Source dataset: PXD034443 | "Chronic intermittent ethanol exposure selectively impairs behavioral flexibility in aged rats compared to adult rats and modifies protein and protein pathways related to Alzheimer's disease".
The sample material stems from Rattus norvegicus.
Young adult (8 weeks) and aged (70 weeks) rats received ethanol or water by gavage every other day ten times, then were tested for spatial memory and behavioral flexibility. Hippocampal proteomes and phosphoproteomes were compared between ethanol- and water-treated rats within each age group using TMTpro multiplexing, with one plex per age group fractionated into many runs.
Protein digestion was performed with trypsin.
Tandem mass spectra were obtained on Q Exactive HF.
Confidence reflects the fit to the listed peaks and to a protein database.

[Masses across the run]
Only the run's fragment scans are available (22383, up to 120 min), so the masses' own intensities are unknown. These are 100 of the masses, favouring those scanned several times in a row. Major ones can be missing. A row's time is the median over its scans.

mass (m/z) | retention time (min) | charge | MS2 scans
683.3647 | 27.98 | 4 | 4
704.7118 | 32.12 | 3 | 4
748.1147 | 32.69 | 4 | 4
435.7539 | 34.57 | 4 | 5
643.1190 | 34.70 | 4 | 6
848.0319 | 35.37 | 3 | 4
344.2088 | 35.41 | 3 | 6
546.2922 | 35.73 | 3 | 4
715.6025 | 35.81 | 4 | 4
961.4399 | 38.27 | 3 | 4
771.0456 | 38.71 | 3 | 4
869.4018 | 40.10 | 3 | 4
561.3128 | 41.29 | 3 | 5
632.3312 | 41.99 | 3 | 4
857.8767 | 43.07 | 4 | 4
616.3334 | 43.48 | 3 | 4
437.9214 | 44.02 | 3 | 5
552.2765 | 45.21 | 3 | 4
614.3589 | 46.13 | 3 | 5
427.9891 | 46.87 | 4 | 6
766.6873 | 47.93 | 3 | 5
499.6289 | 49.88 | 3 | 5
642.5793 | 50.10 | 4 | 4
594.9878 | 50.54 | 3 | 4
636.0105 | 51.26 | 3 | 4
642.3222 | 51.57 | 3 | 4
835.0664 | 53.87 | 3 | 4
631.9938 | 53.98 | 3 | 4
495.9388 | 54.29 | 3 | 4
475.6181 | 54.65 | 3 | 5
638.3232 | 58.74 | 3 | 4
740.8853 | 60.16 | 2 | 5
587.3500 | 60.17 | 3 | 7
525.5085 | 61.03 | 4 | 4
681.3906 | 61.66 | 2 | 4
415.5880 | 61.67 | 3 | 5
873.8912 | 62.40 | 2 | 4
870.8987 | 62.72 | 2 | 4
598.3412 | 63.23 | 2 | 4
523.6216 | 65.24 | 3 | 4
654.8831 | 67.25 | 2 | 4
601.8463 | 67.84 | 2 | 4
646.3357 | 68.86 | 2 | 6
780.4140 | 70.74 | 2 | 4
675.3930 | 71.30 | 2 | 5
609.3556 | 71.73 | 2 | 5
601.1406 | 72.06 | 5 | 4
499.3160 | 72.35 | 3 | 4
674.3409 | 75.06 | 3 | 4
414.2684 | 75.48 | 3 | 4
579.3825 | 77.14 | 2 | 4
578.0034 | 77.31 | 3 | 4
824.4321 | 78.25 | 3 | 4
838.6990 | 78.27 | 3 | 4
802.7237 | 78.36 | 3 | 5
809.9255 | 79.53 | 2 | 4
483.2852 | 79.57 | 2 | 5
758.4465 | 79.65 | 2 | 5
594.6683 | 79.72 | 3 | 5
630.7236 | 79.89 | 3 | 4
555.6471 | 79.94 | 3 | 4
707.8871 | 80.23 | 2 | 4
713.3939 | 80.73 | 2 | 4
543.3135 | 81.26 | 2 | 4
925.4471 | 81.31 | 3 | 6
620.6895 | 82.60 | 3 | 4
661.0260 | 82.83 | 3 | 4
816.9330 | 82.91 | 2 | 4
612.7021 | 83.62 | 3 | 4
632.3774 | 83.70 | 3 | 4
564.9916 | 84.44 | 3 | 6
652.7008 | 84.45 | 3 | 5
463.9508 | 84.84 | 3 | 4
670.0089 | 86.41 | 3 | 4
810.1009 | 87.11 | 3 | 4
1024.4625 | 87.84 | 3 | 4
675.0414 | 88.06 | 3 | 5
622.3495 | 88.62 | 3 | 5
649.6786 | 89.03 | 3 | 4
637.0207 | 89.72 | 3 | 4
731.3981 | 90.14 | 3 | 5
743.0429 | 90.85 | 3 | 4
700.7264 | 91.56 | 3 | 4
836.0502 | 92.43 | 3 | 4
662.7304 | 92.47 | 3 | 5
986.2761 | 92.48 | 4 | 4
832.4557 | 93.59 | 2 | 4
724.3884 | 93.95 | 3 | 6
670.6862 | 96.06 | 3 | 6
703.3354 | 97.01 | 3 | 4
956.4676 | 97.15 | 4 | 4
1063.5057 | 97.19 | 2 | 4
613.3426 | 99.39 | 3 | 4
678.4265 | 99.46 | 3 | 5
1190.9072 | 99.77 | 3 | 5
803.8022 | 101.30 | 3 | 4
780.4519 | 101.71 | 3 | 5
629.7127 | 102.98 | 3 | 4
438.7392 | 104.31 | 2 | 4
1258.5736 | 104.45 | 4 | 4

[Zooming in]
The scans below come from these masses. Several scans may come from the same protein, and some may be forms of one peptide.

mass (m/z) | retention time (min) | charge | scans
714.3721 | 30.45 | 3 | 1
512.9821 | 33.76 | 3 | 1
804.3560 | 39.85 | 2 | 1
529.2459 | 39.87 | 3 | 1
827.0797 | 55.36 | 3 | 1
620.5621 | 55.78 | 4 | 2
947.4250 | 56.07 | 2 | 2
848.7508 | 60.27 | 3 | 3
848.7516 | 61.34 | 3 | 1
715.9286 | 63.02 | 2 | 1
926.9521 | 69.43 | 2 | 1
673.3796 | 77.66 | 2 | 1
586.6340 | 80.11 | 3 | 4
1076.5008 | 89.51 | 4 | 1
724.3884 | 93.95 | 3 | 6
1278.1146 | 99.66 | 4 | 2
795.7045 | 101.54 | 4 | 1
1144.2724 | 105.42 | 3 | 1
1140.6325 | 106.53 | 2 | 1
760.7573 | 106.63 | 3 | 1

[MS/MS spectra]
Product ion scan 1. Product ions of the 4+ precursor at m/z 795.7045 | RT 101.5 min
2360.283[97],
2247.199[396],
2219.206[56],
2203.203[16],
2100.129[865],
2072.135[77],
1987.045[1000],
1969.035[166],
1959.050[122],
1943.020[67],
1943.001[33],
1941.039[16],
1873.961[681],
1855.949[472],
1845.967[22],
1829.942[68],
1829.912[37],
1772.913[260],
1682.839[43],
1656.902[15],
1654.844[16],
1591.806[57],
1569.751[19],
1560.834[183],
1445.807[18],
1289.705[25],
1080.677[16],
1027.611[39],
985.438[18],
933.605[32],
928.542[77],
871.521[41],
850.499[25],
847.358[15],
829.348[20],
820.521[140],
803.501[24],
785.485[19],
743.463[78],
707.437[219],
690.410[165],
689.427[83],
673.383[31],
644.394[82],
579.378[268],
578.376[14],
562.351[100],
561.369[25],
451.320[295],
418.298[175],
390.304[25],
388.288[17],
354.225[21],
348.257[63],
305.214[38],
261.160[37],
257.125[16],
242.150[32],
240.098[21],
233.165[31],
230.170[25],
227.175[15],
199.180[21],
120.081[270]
Interpretation: (tmtpro)-LPEVQGVFDRDPDTLLFLLQQK(tmtpro) [very high]
Protein: Nuclear receptor-binding factor 2 (Nrbf2l1, A0A8I6GHP4)
What each peak is:
  451.320 y1+
  579.378 y2+
  707.437 y3+
  354.225 y3++
  820.521 y4+
  933.605 y5+
  1080.677 y6+
  418.298 b1+
  644.394 b3+
  743.463 b4+
  871.521 b5+
  928.542 b6+
  1027.611 b7+
  1289.705 b9+
  1445.807 b10+
  1560.834 b11+
  1772.913 b13+
  1873.961 b14+
  1987.045 b15+
  2100.129 b16+
  2247.199 b17+
  2360.283 b18+
  561.369 y2-H2O+
  562.351 y2-NH3+
  689.427 y3-H2O+
  690.410 y3-NH3+
  803.501 y4-NH3+
  1855.949 b14-H2O+
  1969.035 b15-H2O+
  390.304 a1+
  1845.967 a14+
  1959.050 a15+
  2072.135 a16+
  2219.206 a17+
  199.180 int. LL-CO
  227.175 int. LL
  233.165 int. LF-CO
  242.150 int. LQ
  257.125 int. QQ
  261.160 int. LF
  120.081 F immonium
  305.214 cleaved tag

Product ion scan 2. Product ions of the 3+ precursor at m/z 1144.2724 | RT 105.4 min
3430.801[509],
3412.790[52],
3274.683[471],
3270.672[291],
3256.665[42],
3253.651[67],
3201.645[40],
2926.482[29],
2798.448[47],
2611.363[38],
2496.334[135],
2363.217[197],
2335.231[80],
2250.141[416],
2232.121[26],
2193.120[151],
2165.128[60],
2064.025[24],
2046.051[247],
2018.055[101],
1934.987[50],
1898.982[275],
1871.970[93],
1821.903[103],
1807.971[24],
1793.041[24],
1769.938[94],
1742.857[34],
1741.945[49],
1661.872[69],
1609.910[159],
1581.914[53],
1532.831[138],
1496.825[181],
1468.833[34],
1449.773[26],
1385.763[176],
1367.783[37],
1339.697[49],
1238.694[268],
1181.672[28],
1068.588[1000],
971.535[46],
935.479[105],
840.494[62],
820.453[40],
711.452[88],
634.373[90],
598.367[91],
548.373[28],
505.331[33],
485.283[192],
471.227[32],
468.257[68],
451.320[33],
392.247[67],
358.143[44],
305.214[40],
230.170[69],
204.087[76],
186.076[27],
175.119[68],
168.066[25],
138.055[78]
Interpretation: (tmtpro)-SLEWDK(tmtpro)ELC(cam)EFFGIPMEILPNVR [very high]
Protein: Glycerol kinase (Gk, Q63060)
What each peak is:
  175.119 y1+
  485.283 y4+
  598.367 y5+
  711.452 y6+
  840.494 y7+
  971.535 y8+
  1068.588 y9+
  1181.672 y10+
  1238.694 y11+
  1385.763 y12+
  1532.831 y13+
  1661.872 y14+
  1821.903 y15+
  1934.987 y16+
  2064.025 y17+
  2496.334 y18+
  2611.363 y19+
  2926.482 y21+
  392.247 b1+
  505.331 b2+
  634.373 b3+
  820.453 b4+
  935.479 b5+
  1367.783 b6+
  1496.825 b7+
  1609.910 b8+
  1769.938 b9+
  1898.982 b10+
  2046.051 b11+
  2193.120 b12+
  2250.141 b13+
  2363.217 b14+
  468.257 y4-NH3+
  2232.121 b13-H2O+
  1468.833 a7+
  1581.914 a8+
  1741.945 a9+
  2018.055 a11+
  2165.128 a12+
  2335.231 a14+
  3430.801 precursor+
  358.143 int. PME
  471.227 int. IPME
  305.214 cleaved tag

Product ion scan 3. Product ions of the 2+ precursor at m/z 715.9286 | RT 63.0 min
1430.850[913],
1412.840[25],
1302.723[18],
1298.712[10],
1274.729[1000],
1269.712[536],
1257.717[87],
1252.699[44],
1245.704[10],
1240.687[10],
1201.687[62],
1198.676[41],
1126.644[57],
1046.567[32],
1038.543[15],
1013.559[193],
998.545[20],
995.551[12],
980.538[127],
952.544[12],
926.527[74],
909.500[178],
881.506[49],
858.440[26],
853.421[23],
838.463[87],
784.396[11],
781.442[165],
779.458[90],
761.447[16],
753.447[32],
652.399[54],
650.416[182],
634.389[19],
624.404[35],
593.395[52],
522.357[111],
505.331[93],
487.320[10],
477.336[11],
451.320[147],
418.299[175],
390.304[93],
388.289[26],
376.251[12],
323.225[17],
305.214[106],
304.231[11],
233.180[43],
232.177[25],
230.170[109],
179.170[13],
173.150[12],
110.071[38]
Interpretation: (tmtpro)-LSFEGAAK(tmtpro) [very high]
Protein: Centromere protein V (Cenpv, D4A9A3)
What each peak is:
  451.320 y1+
  522.357 y2+
  593.395 y3+
  650.416 y4+
  779.458 y5+
  926.527 y6+
  1013.559 y7+
  418.299 b1+
  505.331 b2+
  652.399 b3+
  781.442 b4+
  838.463 b5+
  909.500 b6+
  980.538 b7+
  761.447 y5-H2O+
  995.551 y7-H2O+
  487.320 b2-H2O+
  634.389 b3-H2O+
  390.304 a1+
  477.336 a2+
  624.404 a3+
  753.447 a4+
  881.506 a6+
  952.544 a7+
  1430.850 precursor+
  305.214 cleaved tag

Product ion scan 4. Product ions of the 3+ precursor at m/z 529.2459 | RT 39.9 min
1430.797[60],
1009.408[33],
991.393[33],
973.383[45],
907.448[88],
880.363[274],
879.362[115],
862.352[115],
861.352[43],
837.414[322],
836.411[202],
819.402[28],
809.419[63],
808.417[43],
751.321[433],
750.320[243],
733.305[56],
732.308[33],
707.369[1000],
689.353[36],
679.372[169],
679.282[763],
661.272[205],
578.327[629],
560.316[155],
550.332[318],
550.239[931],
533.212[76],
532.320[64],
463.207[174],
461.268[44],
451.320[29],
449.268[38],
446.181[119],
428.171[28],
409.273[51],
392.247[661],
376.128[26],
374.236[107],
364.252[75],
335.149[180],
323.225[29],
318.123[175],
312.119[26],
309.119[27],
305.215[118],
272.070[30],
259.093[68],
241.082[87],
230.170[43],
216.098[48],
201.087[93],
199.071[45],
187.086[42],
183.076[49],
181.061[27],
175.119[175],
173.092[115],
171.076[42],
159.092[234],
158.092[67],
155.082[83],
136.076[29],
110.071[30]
Interpretation: (tmtpro)-SWEEAESQC(cam)R [very high]
Protein: Brevican core protein (Bcan, P55068)
What each peak is:
  175.119 y1+
  335.149 y2+
  463.207 y3+
  550.239 y4+
  679.282 y5+
  750.320 y6+
  879.362 y7+
  392.247 b1+
  578.327 b2+
  707.369 b3+
  836.411 b4+
  907.448 b5+
  158.092 y1-NH3+
  318.123 y2-NH3+
  446.181 y3-NH3+
  533.212 y4-NH3+
  661.272 y5-H2O+
  732.308 y6-H2O+
  861.352 y7-H2O+
  560.316 b2-H2O+
  689.353 b3-H2O+
  364.252 a1+
  550.332 a2+
  679.372 a3+
  808.417 a4+
  173.092 int. EA-CO
  183.076 int. EA-H2O
  201.087 int. EA
  216.098 int. SQ
  241.082 int. EE-H2O
  259.093 int. EE
  376.128 int. SQC(cam)
  159.092 W immonium
  305.215 cleaved tag

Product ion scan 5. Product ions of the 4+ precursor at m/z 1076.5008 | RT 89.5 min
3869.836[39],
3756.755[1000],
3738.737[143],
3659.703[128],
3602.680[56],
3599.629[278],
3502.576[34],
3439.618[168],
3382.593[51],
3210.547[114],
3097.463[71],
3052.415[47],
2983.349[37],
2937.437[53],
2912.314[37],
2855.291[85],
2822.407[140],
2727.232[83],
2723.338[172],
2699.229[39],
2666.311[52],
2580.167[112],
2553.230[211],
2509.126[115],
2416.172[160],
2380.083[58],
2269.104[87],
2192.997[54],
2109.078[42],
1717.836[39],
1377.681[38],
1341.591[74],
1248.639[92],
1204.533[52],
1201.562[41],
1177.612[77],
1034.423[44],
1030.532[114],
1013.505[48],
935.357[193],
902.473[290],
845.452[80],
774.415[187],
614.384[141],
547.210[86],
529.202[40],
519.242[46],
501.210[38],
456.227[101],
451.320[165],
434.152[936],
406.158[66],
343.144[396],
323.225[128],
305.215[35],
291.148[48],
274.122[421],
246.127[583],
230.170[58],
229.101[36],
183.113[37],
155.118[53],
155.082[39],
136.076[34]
Interpretation: (tmtpro)-C(cam)LC(cam)LPGYGGDLC(cam)DVGLHFC(cam)SPGWEAFQGAC(cam)YK(tmtpro) [high]
Protein: a variant or close relative of Brevican core protein (Bcan, P55068)
What each peak is:
  451.320 y1+
  614.384 y2+
  774.415 y3+
  845.452 y4+
  902.473 y5+
  1030.532 y6+
  1177.612 y7+
  1248.639 y8+
  1377.681 y9+
  1717.836 y12+
  1013.505 y6-NH3+
  1201.562 y18-NH3++
  136.076 Y immonium
  305.215 cleaved tag

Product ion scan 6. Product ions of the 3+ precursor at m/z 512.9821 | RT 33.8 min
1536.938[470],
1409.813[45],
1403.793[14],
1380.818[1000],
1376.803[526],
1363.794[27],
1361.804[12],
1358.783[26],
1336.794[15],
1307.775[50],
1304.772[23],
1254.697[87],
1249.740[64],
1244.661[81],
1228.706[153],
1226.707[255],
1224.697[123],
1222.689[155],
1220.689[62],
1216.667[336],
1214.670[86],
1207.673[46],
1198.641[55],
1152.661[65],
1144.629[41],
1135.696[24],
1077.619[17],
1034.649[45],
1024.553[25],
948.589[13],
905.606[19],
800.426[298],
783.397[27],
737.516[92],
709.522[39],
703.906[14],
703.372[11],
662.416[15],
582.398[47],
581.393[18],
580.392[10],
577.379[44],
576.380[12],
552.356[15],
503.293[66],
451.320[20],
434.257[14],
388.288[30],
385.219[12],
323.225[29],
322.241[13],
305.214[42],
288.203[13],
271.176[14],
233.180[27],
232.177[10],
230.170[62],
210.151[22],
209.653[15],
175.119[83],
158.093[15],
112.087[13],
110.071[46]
Interpretation: (tmtpro)-K(tmtpro)PAETNLR [very high]
Protein: Glutamine synthetase (Glul, P09606)
What each peak is:
  175.119 y1+
  288.203 y2+
  503.293 y4+
  703.372 y6+
  800.426 y7+
  737.516 b1+
  905.606 b3+
  1034.649 b4+
  1135.696 b5+
  1249.740 b6+
  158.093 y1-NH3+
  271.176 y2-NH3+
  385.219 y3-NH3+
  783.397 y7-NH3+
  709.522 a1+
  1536.938 precursor+
  112.087 R-NH3 immonium
  305.214 cleaved tag

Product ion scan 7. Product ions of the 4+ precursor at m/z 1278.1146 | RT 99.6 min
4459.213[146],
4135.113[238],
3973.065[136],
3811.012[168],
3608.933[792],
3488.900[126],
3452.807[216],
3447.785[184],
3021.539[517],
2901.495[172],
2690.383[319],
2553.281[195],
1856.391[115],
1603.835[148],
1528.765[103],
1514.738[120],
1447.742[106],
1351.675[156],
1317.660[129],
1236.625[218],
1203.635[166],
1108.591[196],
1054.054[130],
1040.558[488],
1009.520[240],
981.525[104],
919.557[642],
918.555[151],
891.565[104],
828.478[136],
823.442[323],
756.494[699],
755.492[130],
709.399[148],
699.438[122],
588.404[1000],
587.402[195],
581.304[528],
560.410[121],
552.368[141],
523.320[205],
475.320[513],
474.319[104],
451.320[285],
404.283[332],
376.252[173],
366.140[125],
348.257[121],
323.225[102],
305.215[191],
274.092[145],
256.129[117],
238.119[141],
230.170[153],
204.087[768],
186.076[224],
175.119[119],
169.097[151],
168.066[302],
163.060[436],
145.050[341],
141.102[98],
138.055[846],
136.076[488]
Interpretation: no peptide assigned

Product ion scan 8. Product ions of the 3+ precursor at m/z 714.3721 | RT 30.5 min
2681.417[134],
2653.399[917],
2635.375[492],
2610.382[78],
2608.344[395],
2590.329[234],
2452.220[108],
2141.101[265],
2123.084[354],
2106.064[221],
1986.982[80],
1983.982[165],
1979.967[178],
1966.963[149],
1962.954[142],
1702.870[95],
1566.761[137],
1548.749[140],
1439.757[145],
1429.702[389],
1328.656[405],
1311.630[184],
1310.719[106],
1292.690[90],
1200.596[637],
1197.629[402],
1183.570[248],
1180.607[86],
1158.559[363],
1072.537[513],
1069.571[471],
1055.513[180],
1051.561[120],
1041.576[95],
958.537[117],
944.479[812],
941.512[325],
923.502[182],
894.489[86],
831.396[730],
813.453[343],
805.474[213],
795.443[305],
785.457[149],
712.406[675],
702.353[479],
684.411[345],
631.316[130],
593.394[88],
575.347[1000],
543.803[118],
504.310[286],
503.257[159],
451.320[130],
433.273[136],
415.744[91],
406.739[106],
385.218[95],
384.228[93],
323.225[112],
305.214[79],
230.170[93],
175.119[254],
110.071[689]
Interpretation: (tmtpro)-QAAHTQQQLEAQAQER [very high]
Protein: Pericentrin (Pcnt, A0ABK0LT86)
What each peak is:
  175.119 y1+
  503.257 y4+
  631.316 y5+
  702.353 y6+
  831.396 y7+
  944.479 y8+
  1072.537 y9+
  1200.596 y10+
  1328.656 y11+
  1429.702 y12+
  1566.761 y13+
  433.273 b1+
  504.310 b2+
  575.347 b3+
  712.406 b4+
  813.453 b5+
  941.512 b6+
  1069.571 b7+
  1197.629 b8+
  1310.719 b9+
  1439.757 b10+
  1055.513 y9-NH3+
  1183.570 y10-NH3+
  1311.630 y11-NH3+
  1548.749 y13-H2O+
  795.443 b5-H2O+
  923.502 b6-H2O+
  1051.561 b7-H2O+
  1180.607 b8-NH3+
  684.411 a4+
  785.457 a5+
  1041.576 a7+
  2141.101 precursor+
  110.071 H immonium
  305.214 cleaved tag

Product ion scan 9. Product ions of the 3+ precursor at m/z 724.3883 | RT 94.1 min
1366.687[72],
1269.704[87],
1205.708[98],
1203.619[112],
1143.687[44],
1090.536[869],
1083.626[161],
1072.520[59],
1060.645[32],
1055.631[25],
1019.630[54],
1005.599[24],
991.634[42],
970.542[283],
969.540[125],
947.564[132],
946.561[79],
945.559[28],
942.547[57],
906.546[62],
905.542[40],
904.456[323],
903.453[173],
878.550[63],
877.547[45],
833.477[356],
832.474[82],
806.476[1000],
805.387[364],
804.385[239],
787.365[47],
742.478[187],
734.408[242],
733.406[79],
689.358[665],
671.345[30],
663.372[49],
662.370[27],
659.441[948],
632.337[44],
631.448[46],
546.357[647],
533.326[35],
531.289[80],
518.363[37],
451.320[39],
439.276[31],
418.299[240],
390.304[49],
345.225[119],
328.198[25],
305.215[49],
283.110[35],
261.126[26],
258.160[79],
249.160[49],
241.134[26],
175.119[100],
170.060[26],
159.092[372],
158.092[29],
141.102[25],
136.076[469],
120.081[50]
Interpretation: (tmtpro)-IQLM(ox)YIWVDGTGEGLR [very high]
Protein: Glutamine synthetase (Glul, P09606)
What each peak is:
  175.119 y1+
  345.225 y3+
  531.289 y5+
  632.337 y6+
  689.358 y7+
  804.385 y8+
  903.453 y9+
  418.299 b1+
  546.357 b2+
  659.441 b3+
  806.476 b4+
  969.540 b5+
  158.092 y1-NH3+
  328.198 y3-NH3+
  671.345 y7-H2O+
  787.365 y8-NH3+
  742.478 b4-CH4SO+
  905.542 b5-CH4SO+
  390.304 a1+
  518.363 a2+
  631.448 a3+
  261.126 int. LM(ox)
  136.076 Y immonium
  159.092 W immonium
  305.215 cleaved tag

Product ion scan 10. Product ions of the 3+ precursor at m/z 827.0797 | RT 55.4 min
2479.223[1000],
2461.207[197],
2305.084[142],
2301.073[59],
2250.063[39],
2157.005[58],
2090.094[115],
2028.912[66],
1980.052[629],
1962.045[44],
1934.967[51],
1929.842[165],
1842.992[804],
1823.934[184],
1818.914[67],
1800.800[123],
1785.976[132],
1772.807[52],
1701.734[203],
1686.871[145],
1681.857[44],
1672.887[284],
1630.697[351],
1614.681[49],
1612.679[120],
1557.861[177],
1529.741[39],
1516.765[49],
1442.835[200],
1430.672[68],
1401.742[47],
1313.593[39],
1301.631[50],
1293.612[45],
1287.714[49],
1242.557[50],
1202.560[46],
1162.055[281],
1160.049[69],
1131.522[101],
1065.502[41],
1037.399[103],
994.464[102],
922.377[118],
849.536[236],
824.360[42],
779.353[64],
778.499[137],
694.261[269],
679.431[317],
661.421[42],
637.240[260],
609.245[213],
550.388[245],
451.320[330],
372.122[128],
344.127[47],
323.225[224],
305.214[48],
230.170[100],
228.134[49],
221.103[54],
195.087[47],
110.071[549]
Interpretation: (tmtpro)-C(cam)EVQ(-nh3)HGIDDSSDAVEVK(tmtpro) [very low]
Protein: Brevican core protein (Bcan, P55068), if the peptide is right
What each peak is:
  451.320 y1+
  550.388 y2+
  679.431 y3+
  778.499 y4+
  849.536 y5+
  1630.697 b12+
  1701.734 b13+
  1800.800 b14+
  1929.842 b15+
  2028.912 b16+
  661.421 y3-H2O+
  1612.679 b12-H2O+
  1772.807 a14+
  2479.223 precursor+
  110.071 H immonium
  305.214 cleaved tag

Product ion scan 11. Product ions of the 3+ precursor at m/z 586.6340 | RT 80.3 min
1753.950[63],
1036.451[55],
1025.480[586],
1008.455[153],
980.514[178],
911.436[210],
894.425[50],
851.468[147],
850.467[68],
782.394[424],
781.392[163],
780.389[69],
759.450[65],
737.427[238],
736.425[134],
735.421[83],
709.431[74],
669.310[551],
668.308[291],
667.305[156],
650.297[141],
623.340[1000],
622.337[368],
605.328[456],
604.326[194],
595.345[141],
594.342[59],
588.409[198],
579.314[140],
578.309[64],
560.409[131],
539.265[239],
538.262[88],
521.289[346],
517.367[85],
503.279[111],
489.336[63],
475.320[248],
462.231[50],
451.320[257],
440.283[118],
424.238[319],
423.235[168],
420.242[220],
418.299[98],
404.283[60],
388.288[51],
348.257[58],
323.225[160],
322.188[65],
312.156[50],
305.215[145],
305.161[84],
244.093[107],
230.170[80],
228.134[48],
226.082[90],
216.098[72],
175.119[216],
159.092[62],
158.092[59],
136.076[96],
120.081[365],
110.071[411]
Interpretation: (tmtpro)-DTTINEIEDTFR [very high]
Protein: V-type proton ATPase subunit F (Atp6v1f, P50408)
What each peak is:
  175.119 y1+
  322.188 y2+
  423.235 y3+
  538.262 y4+
  667.305 y5+
  780.389 y6+
  420.242 b1+
  521.289 b2+
  622.337 b3+
  735.421 b4+
  158.092 y1-NH3+
  305.161 y2-NH3+
  503.279 b2-H2O+
  604.326 b3-H2O+
  594.342 a3+
  120.081 F immonium
  305.215 cleaved tag

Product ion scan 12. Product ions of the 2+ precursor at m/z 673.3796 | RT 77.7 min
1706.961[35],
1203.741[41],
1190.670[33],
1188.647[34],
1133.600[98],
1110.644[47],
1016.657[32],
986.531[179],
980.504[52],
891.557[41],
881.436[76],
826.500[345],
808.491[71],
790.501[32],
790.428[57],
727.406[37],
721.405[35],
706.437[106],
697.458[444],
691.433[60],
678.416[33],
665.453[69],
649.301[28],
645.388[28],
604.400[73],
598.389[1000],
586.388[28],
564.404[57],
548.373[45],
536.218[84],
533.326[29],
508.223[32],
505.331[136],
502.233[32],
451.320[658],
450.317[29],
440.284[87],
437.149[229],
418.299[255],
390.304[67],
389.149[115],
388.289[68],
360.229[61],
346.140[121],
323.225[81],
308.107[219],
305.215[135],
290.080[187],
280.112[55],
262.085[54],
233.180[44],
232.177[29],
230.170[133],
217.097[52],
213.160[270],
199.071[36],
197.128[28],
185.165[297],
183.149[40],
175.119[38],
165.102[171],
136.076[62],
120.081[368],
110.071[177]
Interpretation: LVFC(cam)EVFK(tmtpro) [very high]
Protein: Glutamine synthetase (Glul, P09606)
What each peak is:
  451.320 y1+
  598.389 y2+
  697.458 y3+
  826.500 y4+
  986.531 y5+
  1133.600 y6+
  213.160 b2+
  360.229 b3+
  649.301 b5+
  808.491 y4-H2O+
  185.165 a2+
  262.085 int. C(cam)E-CO
  280.112 int. FC(cam)-CO
  290.080 int. C(cam)E
  308.107 int. FC(cam)
  389.149 int. C(cam)EV
  437.149 int. FC(cam)E
  536.218 int. VFC(cam)E
  120.081 F immonium
  305.215 cleaved tag

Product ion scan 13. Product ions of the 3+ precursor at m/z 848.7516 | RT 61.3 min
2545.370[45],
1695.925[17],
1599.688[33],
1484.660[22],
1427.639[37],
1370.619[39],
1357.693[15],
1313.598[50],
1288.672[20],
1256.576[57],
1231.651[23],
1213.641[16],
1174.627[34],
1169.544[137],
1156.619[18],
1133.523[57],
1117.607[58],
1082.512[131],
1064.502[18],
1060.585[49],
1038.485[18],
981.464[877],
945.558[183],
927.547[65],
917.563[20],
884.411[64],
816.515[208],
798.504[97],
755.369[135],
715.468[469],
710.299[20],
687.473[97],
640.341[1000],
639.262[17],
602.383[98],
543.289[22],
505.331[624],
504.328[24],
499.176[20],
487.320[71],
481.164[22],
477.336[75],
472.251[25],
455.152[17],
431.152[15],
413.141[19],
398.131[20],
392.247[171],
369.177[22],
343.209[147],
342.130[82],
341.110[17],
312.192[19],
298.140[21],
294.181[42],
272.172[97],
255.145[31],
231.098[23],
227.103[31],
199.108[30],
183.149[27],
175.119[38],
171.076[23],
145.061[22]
Interpretation: (tmtpro)-SIPITEDGGGGSSTPEDPAEAPR [very high]
Protein: Brevican core protein (Bcan, P55068)
What each peak is:
  175.119 y1+
  272.172 y2+
  343.209 y3+
  472.251 y4+
  543.289 y5+
  640.341 y6+
  755.369 y7+
  884.411 y8+
  981.464 y9+
  1082.512 y10+
  1169.544 y11+
  1256.576 y12+
  1313.598 y13+
  1370.619 y14+
  1427.639 y15+
  1484.660 y16+
  1599.688 y17+
  392.247 b1+
  505.331 b2+
  602.383 b3+
  715.468 b4+
  816.515 b5+
  945.558 b6+
  1060.585 b7+
  1117.607 b8+
  1174.627 b9+
  1231.651 b10+
  1288.672 b11+
  255.145 y2-NH3+
  1064.502 y10-H2O+
  487.320 b2-H2O+
  798.504 b5-H2O+
  927.547 b6-H2O+
  1156.619 b9-H2O+
  1213.641 b10-H2O+
  1357.693 b12-H2O+
  477.336 a2+
  687.473 a4+
  917.563 a6+
  145.061 int. GS
  199.108 int. TP
  227.103 int. PE
  231.098 int. TE
  294.181 int. PIT-H2O
  298.140 int. PAE
  312.192 int. PIT
  342.130 int. PED
  369.177 int. PAEA
  639.262 int. PEDPAE

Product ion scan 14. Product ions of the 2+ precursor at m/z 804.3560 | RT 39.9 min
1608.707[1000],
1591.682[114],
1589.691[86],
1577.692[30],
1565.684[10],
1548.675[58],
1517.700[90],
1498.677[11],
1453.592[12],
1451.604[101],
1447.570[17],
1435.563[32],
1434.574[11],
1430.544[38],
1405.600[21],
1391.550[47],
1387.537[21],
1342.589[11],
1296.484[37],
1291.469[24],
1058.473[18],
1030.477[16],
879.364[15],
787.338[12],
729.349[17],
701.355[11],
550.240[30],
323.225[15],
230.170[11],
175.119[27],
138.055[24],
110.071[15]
Interpretation: (tmtpro)-SWEEAESQC(cam)R + a sodium ion in place of a proton (+21.982 Da) (site open) [low]
Protein: Brevican core protein (Bcan, P55068), if the peptide is right
What each peak is:
  175.119 y1+
  550.240 y4+
  879.364 y7+
  729.349 b3+
  1058.473 b6+
  701.355 a3+
  1030.477 a6+

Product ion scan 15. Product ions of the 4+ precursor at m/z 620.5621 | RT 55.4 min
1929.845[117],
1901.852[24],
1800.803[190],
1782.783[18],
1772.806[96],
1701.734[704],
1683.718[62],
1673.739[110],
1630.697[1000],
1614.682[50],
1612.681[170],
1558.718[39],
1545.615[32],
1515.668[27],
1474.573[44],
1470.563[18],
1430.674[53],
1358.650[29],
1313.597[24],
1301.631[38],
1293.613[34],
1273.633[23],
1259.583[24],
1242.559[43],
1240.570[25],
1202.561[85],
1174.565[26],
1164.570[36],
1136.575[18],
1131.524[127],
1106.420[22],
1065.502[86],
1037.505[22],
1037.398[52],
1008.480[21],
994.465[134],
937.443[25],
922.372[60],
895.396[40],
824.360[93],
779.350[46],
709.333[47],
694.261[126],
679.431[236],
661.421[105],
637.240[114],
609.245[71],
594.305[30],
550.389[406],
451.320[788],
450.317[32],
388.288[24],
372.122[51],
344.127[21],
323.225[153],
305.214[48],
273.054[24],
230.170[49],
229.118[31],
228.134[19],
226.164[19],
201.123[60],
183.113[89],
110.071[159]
Interpretation: no confident match

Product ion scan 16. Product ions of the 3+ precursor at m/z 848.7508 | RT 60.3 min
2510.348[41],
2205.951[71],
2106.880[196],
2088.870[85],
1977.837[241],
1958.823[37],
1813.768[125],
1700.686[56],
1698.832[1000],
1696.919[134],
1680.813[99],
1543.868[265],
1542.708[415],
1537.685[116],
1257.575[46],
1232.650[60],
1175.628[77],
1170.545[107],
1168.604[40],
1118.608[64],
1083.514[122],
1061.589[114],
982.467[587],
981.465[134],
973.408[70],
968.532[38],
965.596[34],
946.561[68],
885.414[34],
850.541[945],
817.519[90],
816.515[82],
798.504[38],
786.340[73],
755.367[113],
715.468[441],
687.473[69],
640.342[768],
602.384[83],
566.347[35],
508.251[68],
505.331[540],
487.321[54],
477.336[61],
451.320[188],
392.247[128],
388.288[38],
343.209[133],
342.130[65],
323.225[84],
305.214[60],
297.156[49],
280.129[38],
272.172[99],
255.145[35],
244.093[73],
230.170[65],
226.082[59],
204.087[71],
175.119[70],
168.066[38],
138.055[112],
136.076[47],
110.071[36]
Same precursor as scan 13. Shared peaks include that scan's b4+, b5+, y1+, y2+, y3+, y6+, y7+ and y9+.
Interpretation: (tmtpro)-SIPITEDGGGGSSTPEDPAEAPR [very high]
Protein: Brevican core protein (Bcan, P55068)
What each peak is:
  175.119 y1+
  272.172 y2+
  343.209 y3+
  640.342 y6+
  755.367 y7+
  981.465 y9+
  392.247 b1+
  505.331 b2+
  602.384 b3+
  715.468 b4+
  816.515 b5+
  255.145 y2-NH3+
  487.321 b2-H2O+
  798.504 b5-H2O+
  477.336 a2+
  687.473 a4+
  342.130 int. PED
  305.214 cleaved tag

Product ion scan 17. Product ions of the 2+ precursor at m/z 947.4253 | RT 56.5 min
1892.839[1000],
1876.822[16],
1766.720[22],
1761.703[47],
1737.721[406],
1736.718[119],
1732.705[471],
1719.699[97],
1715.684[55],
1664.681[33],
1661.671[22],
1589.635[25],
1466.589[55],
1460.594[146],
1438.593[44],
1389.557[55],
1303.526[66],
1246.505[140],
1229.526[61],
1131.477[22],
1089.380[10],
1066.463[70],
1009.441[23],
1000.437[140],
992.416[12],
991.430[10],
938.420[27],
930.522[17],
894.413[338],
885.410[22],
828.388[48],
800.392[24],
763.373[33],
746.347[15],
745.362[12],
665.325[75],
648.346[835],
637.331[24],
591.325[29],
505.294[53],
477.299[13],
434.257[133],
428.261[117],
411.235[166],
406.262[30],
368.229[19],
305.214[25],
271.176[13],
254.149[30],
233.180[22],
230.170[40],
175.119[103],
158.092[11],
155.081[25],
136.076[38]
Interpretation: (tmtpro)-EAC(cam)YGDMDGYPGVR [very high]
Protein: Brevican core protein (Bcan, P55068)
What each peak is:
  175.119 y1+
  428.261 y4+
  591.325 y5+
  648.346 y6+
  763.373 y7+
  894.413 y8+
  1009.441 y9+
  1066.463 y10+
  1229.526 y11+
  1389.557 y12+
  1460.594 y13+
  434.257 b1+
  505.294 b2+
  665.325 b3+
  828.388 b4+
  885.410 b5+
  1000.437 b6+
  1131.477 b7+
  1246.505 b8+
  1303.526 b9+
  1466.589 b10+
  158.092 y1-NH3+
  411.235 y4-NH3+
  745.362 y7-H2O+
  746.347 y7-NH3+
  991.430 y9-H2O+
  992.416 y9-NH3+
  406.262 a1+
  477.299 a2+
  637.331 a3+
  800.392 a4+
  1438.593 a10+
  938.420 precursor-H2O++
  155.081 int. PG
  254.149 int. PGV
  136.076 Y immonium
  305.214 cleaved tag

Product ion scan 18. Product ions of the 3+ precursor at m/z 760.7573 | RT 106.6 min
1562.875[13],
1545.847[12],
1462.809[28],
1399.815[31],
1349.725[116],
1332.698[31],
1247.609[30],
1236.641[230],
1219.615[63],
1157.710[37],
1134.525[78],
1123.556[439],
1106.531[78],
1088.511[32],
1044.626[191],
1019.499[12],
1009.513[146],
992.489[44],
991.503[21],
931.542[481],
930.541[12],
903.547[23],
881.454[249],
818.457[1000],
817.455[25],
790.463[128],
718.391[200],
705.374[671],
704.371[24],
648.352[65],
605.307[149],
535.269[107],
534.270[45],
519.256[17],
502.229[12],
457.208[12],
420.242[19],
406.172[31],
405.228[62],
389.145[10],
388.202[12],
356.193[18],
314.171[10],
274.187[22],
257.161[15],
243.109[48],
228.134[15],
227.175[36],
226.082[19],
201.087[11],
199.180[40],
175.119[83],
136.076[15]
Interpretation: (tmtpro)-DDIGIILINQYIAEMVR [very high]
Protein: V-type proton ATPase subunit F (Atp6v1f, P50408)
What each peak is:
  175.119 y1+
  274.187 y2+
  405.228 y3+
  534.270 y4+
  605.307 y5+
  718.391 y6+
  881.454 y7+
  1009.513 y8+
  1123.556 y9+
  1236.641 y10+
  1349.725 y11+
  1462.809 y12+
  420.242 b1+
  535.269 b2+
  648.352 b3+
  705.374 b4+
  818.457 b5+
  931.542 b6+
  1044.626 b7+
  1157.710 b8+
  1399.815 b10+
  1562.875 b11+
  257.161 y2-NH3+
  388.202 y3-NH3+
  991.503 y8-H2O+
  992.489 y8-NH3+
  1106.531 y9-NH3+
  1219.615 y10-NH3+
  1332.698 y11-NH3+
  1545.847 b11-NH3+
  790.463 a5+
  903.547 a6+
  199.180 int. II-CO
  201.087 int. AE
  227.175 int. II
  228.134 int. IN
  243.109 int. NQ
  314.171 int. IAE
  356.193 int. INQ
  406.172 int. NQY
  519.256 int. INQY
  136.076 Y immonium

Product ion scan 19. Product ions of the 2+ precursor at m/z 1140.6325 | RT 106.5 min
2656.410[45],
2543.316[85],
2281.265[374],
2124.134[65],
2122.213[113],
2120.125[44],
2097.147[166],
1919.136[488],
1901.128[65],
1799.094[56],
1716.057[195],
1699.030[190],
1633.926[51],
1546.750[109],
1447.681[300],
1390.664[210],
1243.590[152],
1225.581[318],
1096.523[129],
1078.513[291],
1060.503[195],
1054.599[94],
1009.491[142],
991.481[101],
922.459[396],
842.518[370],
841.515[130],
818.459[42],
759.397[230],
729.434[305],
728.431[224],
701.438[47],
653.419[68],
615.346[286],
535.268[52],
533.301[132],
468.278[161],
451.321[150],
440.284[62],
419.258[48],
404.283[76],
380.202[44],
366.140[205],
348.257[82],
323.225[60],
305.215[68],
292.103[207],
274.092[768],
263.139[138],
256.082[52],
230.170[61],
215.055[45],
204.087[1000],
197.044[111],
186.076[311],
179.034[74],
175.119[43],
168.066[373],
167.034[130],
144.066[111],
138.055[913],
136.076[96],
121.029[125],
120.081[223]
The same neutral mass as scan 18, at another charge and at about the same time. Recurring here: that scan's b2+, b5+ and y1+.
Interpretation: (tmtpro)-DDIGIILINQYIAEMVR [low]
Protein: V-type proton ATPase subunit F (Atp6v1f, P50408), if the peptide is right
What each peak is:
  175.119 y1+
  535.268 b2+
  818.459 b5+
  136.076 Y immonium
  305.215 cleaved tag

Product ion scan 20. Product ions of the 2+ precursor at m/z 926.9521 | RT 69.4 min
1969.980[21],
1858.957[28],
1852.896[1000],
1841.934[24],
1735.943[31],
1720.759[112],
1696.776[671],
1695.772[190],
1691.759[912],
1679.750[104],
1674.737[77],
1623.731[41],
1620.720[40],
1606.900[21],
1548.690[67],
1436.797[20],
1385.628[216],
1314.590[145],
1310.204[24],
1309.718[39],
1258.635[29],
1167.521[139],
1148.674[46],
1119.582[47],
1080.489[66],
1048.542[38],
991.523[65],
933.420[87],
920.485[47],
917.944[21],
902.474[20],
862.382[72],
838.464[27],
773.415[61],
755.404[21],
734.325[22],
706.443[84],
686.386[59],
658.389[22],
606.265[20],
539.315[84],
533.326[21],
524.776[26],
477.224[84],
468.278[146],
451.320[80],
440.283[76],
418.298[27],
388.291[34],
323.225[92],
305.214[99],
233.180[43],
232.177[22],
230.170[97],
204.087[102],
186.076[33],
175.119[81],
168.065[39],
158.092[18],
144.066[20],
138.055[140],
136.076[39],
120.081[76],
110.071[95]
Interpretation: (tmtpro)-YAFSFAGAQEAC(cam)AR [very high]
Protein: Brevican core protein (Bcan, P55068)
What each peak is:
  175.119 y1+
  477.224 y4+
  606.265 y5+
  734.325 y6+
  862.382 y8+
  933.420 y9+
  1080.489 y10+
  1167.521 y11+
  1314.590 y12+
  1385.628 y13+
  468.278 b1+
  539.315 b2+
  686.386 b3+
  773.415 b4+
  920.485 b5+
  991.523 b6+
  1048.542 b7+
  1119.582 b8+
  158.092 y1-NH3+
  755.404 b4-H2O+
  902.474 b5-H2O+
  440.283 a1+
  658.389 a3+
  917.944 precursor-H2O++
  1852.896 precursor+
  120.081 F immonium
  136.076 Y immonium
  305.214 cleaved tag

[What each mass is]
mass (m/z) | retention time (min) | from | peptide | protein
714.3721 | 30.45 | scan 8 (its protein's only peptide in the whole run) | (tmtpro)-QAAHTQQQLEAQAQER | Pcnt (rests on one peptide)
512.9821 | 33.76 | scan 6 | (tmtpro)-K(tmtpro)PAETNLR | Glul
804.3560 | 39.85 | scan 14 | (tmtpro)-SWEEAESQC(cam)R, carrying a sodium ion in place of a proton (+21.982 Da) at an undetermined site (only a guess) | Bcan, if the peptide is right
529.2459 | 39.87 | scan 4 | (tmtpro)-SWEEAESQC(cam)R | Bcan
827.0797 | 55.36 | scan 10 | (tmtpro)-C(cam)EVQ(-nh3)HGIDDSSDAVEVK(tmtpro) (only a guess) | Bcan, if the peptide is right
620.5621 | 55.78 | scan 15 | unlabelled | -
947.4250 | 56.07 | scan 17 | (tmtpro)-EAC(cam)YGDMDGYPGVR | Bcan
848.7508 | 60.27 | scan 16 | (tmtpro)-SIPITEDGGGGSSTPEDPAEAPR | Bcan
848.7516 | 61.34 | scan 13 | (tmtpro)-SIPITEDGGGGSSTPEDPAEAPR | Bcan
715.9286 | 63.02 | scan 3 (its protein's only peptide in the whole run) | (tmtpro)-LSFEGAAK(tmtpro) | Cenpv (rests on one peptide)
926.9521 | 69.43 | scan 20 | (tmtpro)-YAFSFAGAQEAC(cam)AR | Bcan
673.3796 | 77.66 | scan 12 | LVFC(cam)EVFK(tmtpro) | Glul
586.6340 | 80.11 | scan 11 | (tmtpro)-DTTINEIEDTFR | Atp6v1f
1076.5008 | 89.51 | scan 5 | (tmtpro)-C(cam)LC(cam)LPGYGGDLC(cam)DVGLHFC(cam)SPGWEAFQGAC(cam)YK(tmtpro) | a variant or close relative of Bcan
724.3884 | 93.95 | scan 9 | (tmtpro)-IQLM(ox)YIWVDGTGEGLR | Glul
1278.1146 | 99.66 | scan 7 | unlabelled | -
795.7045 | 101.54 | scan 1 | (tmtpro)-LPEVQGVFDRDPDTLLFLLQQK(tmtpro) | Nrbf2l1
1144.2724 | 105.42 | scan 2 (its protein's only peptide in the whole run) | (tmtpro)-SLEWDK(tmtpro)ELC(cam)EFFGIPMEILPNVR | Gk (rests on one peptide)
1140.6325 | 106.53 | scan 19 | (tmtpro)-DDIGIILINQYIAEMVR (uncertain) | Atp6v1f, if the peptide is right
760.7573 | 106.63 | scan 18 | (tmtpro)-DDIGIILINQYIAEMVR | Atp6v1f

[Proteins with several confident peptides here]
- Scans 4, 5, 13, 16, 17 and 20: 5 peptides of Brevican core protein (Bcan, P55068) or of its close relatives. Scans 10 and 14 may belong here too.
- Scans 6, 9 and 12: 3 peptides of Glutamine synthetase (Glul, P09606). These scans cover residues 26-41, 96-103 and 107-114 of its 373 residues.
- Scans 11 and 18: 2 peptides of V-type proton ATPase subunit F (Atp6v1f, P50408). These scans cover residues 42-53 and 59-75 of its 119 residues. Scan 19 may belong here too.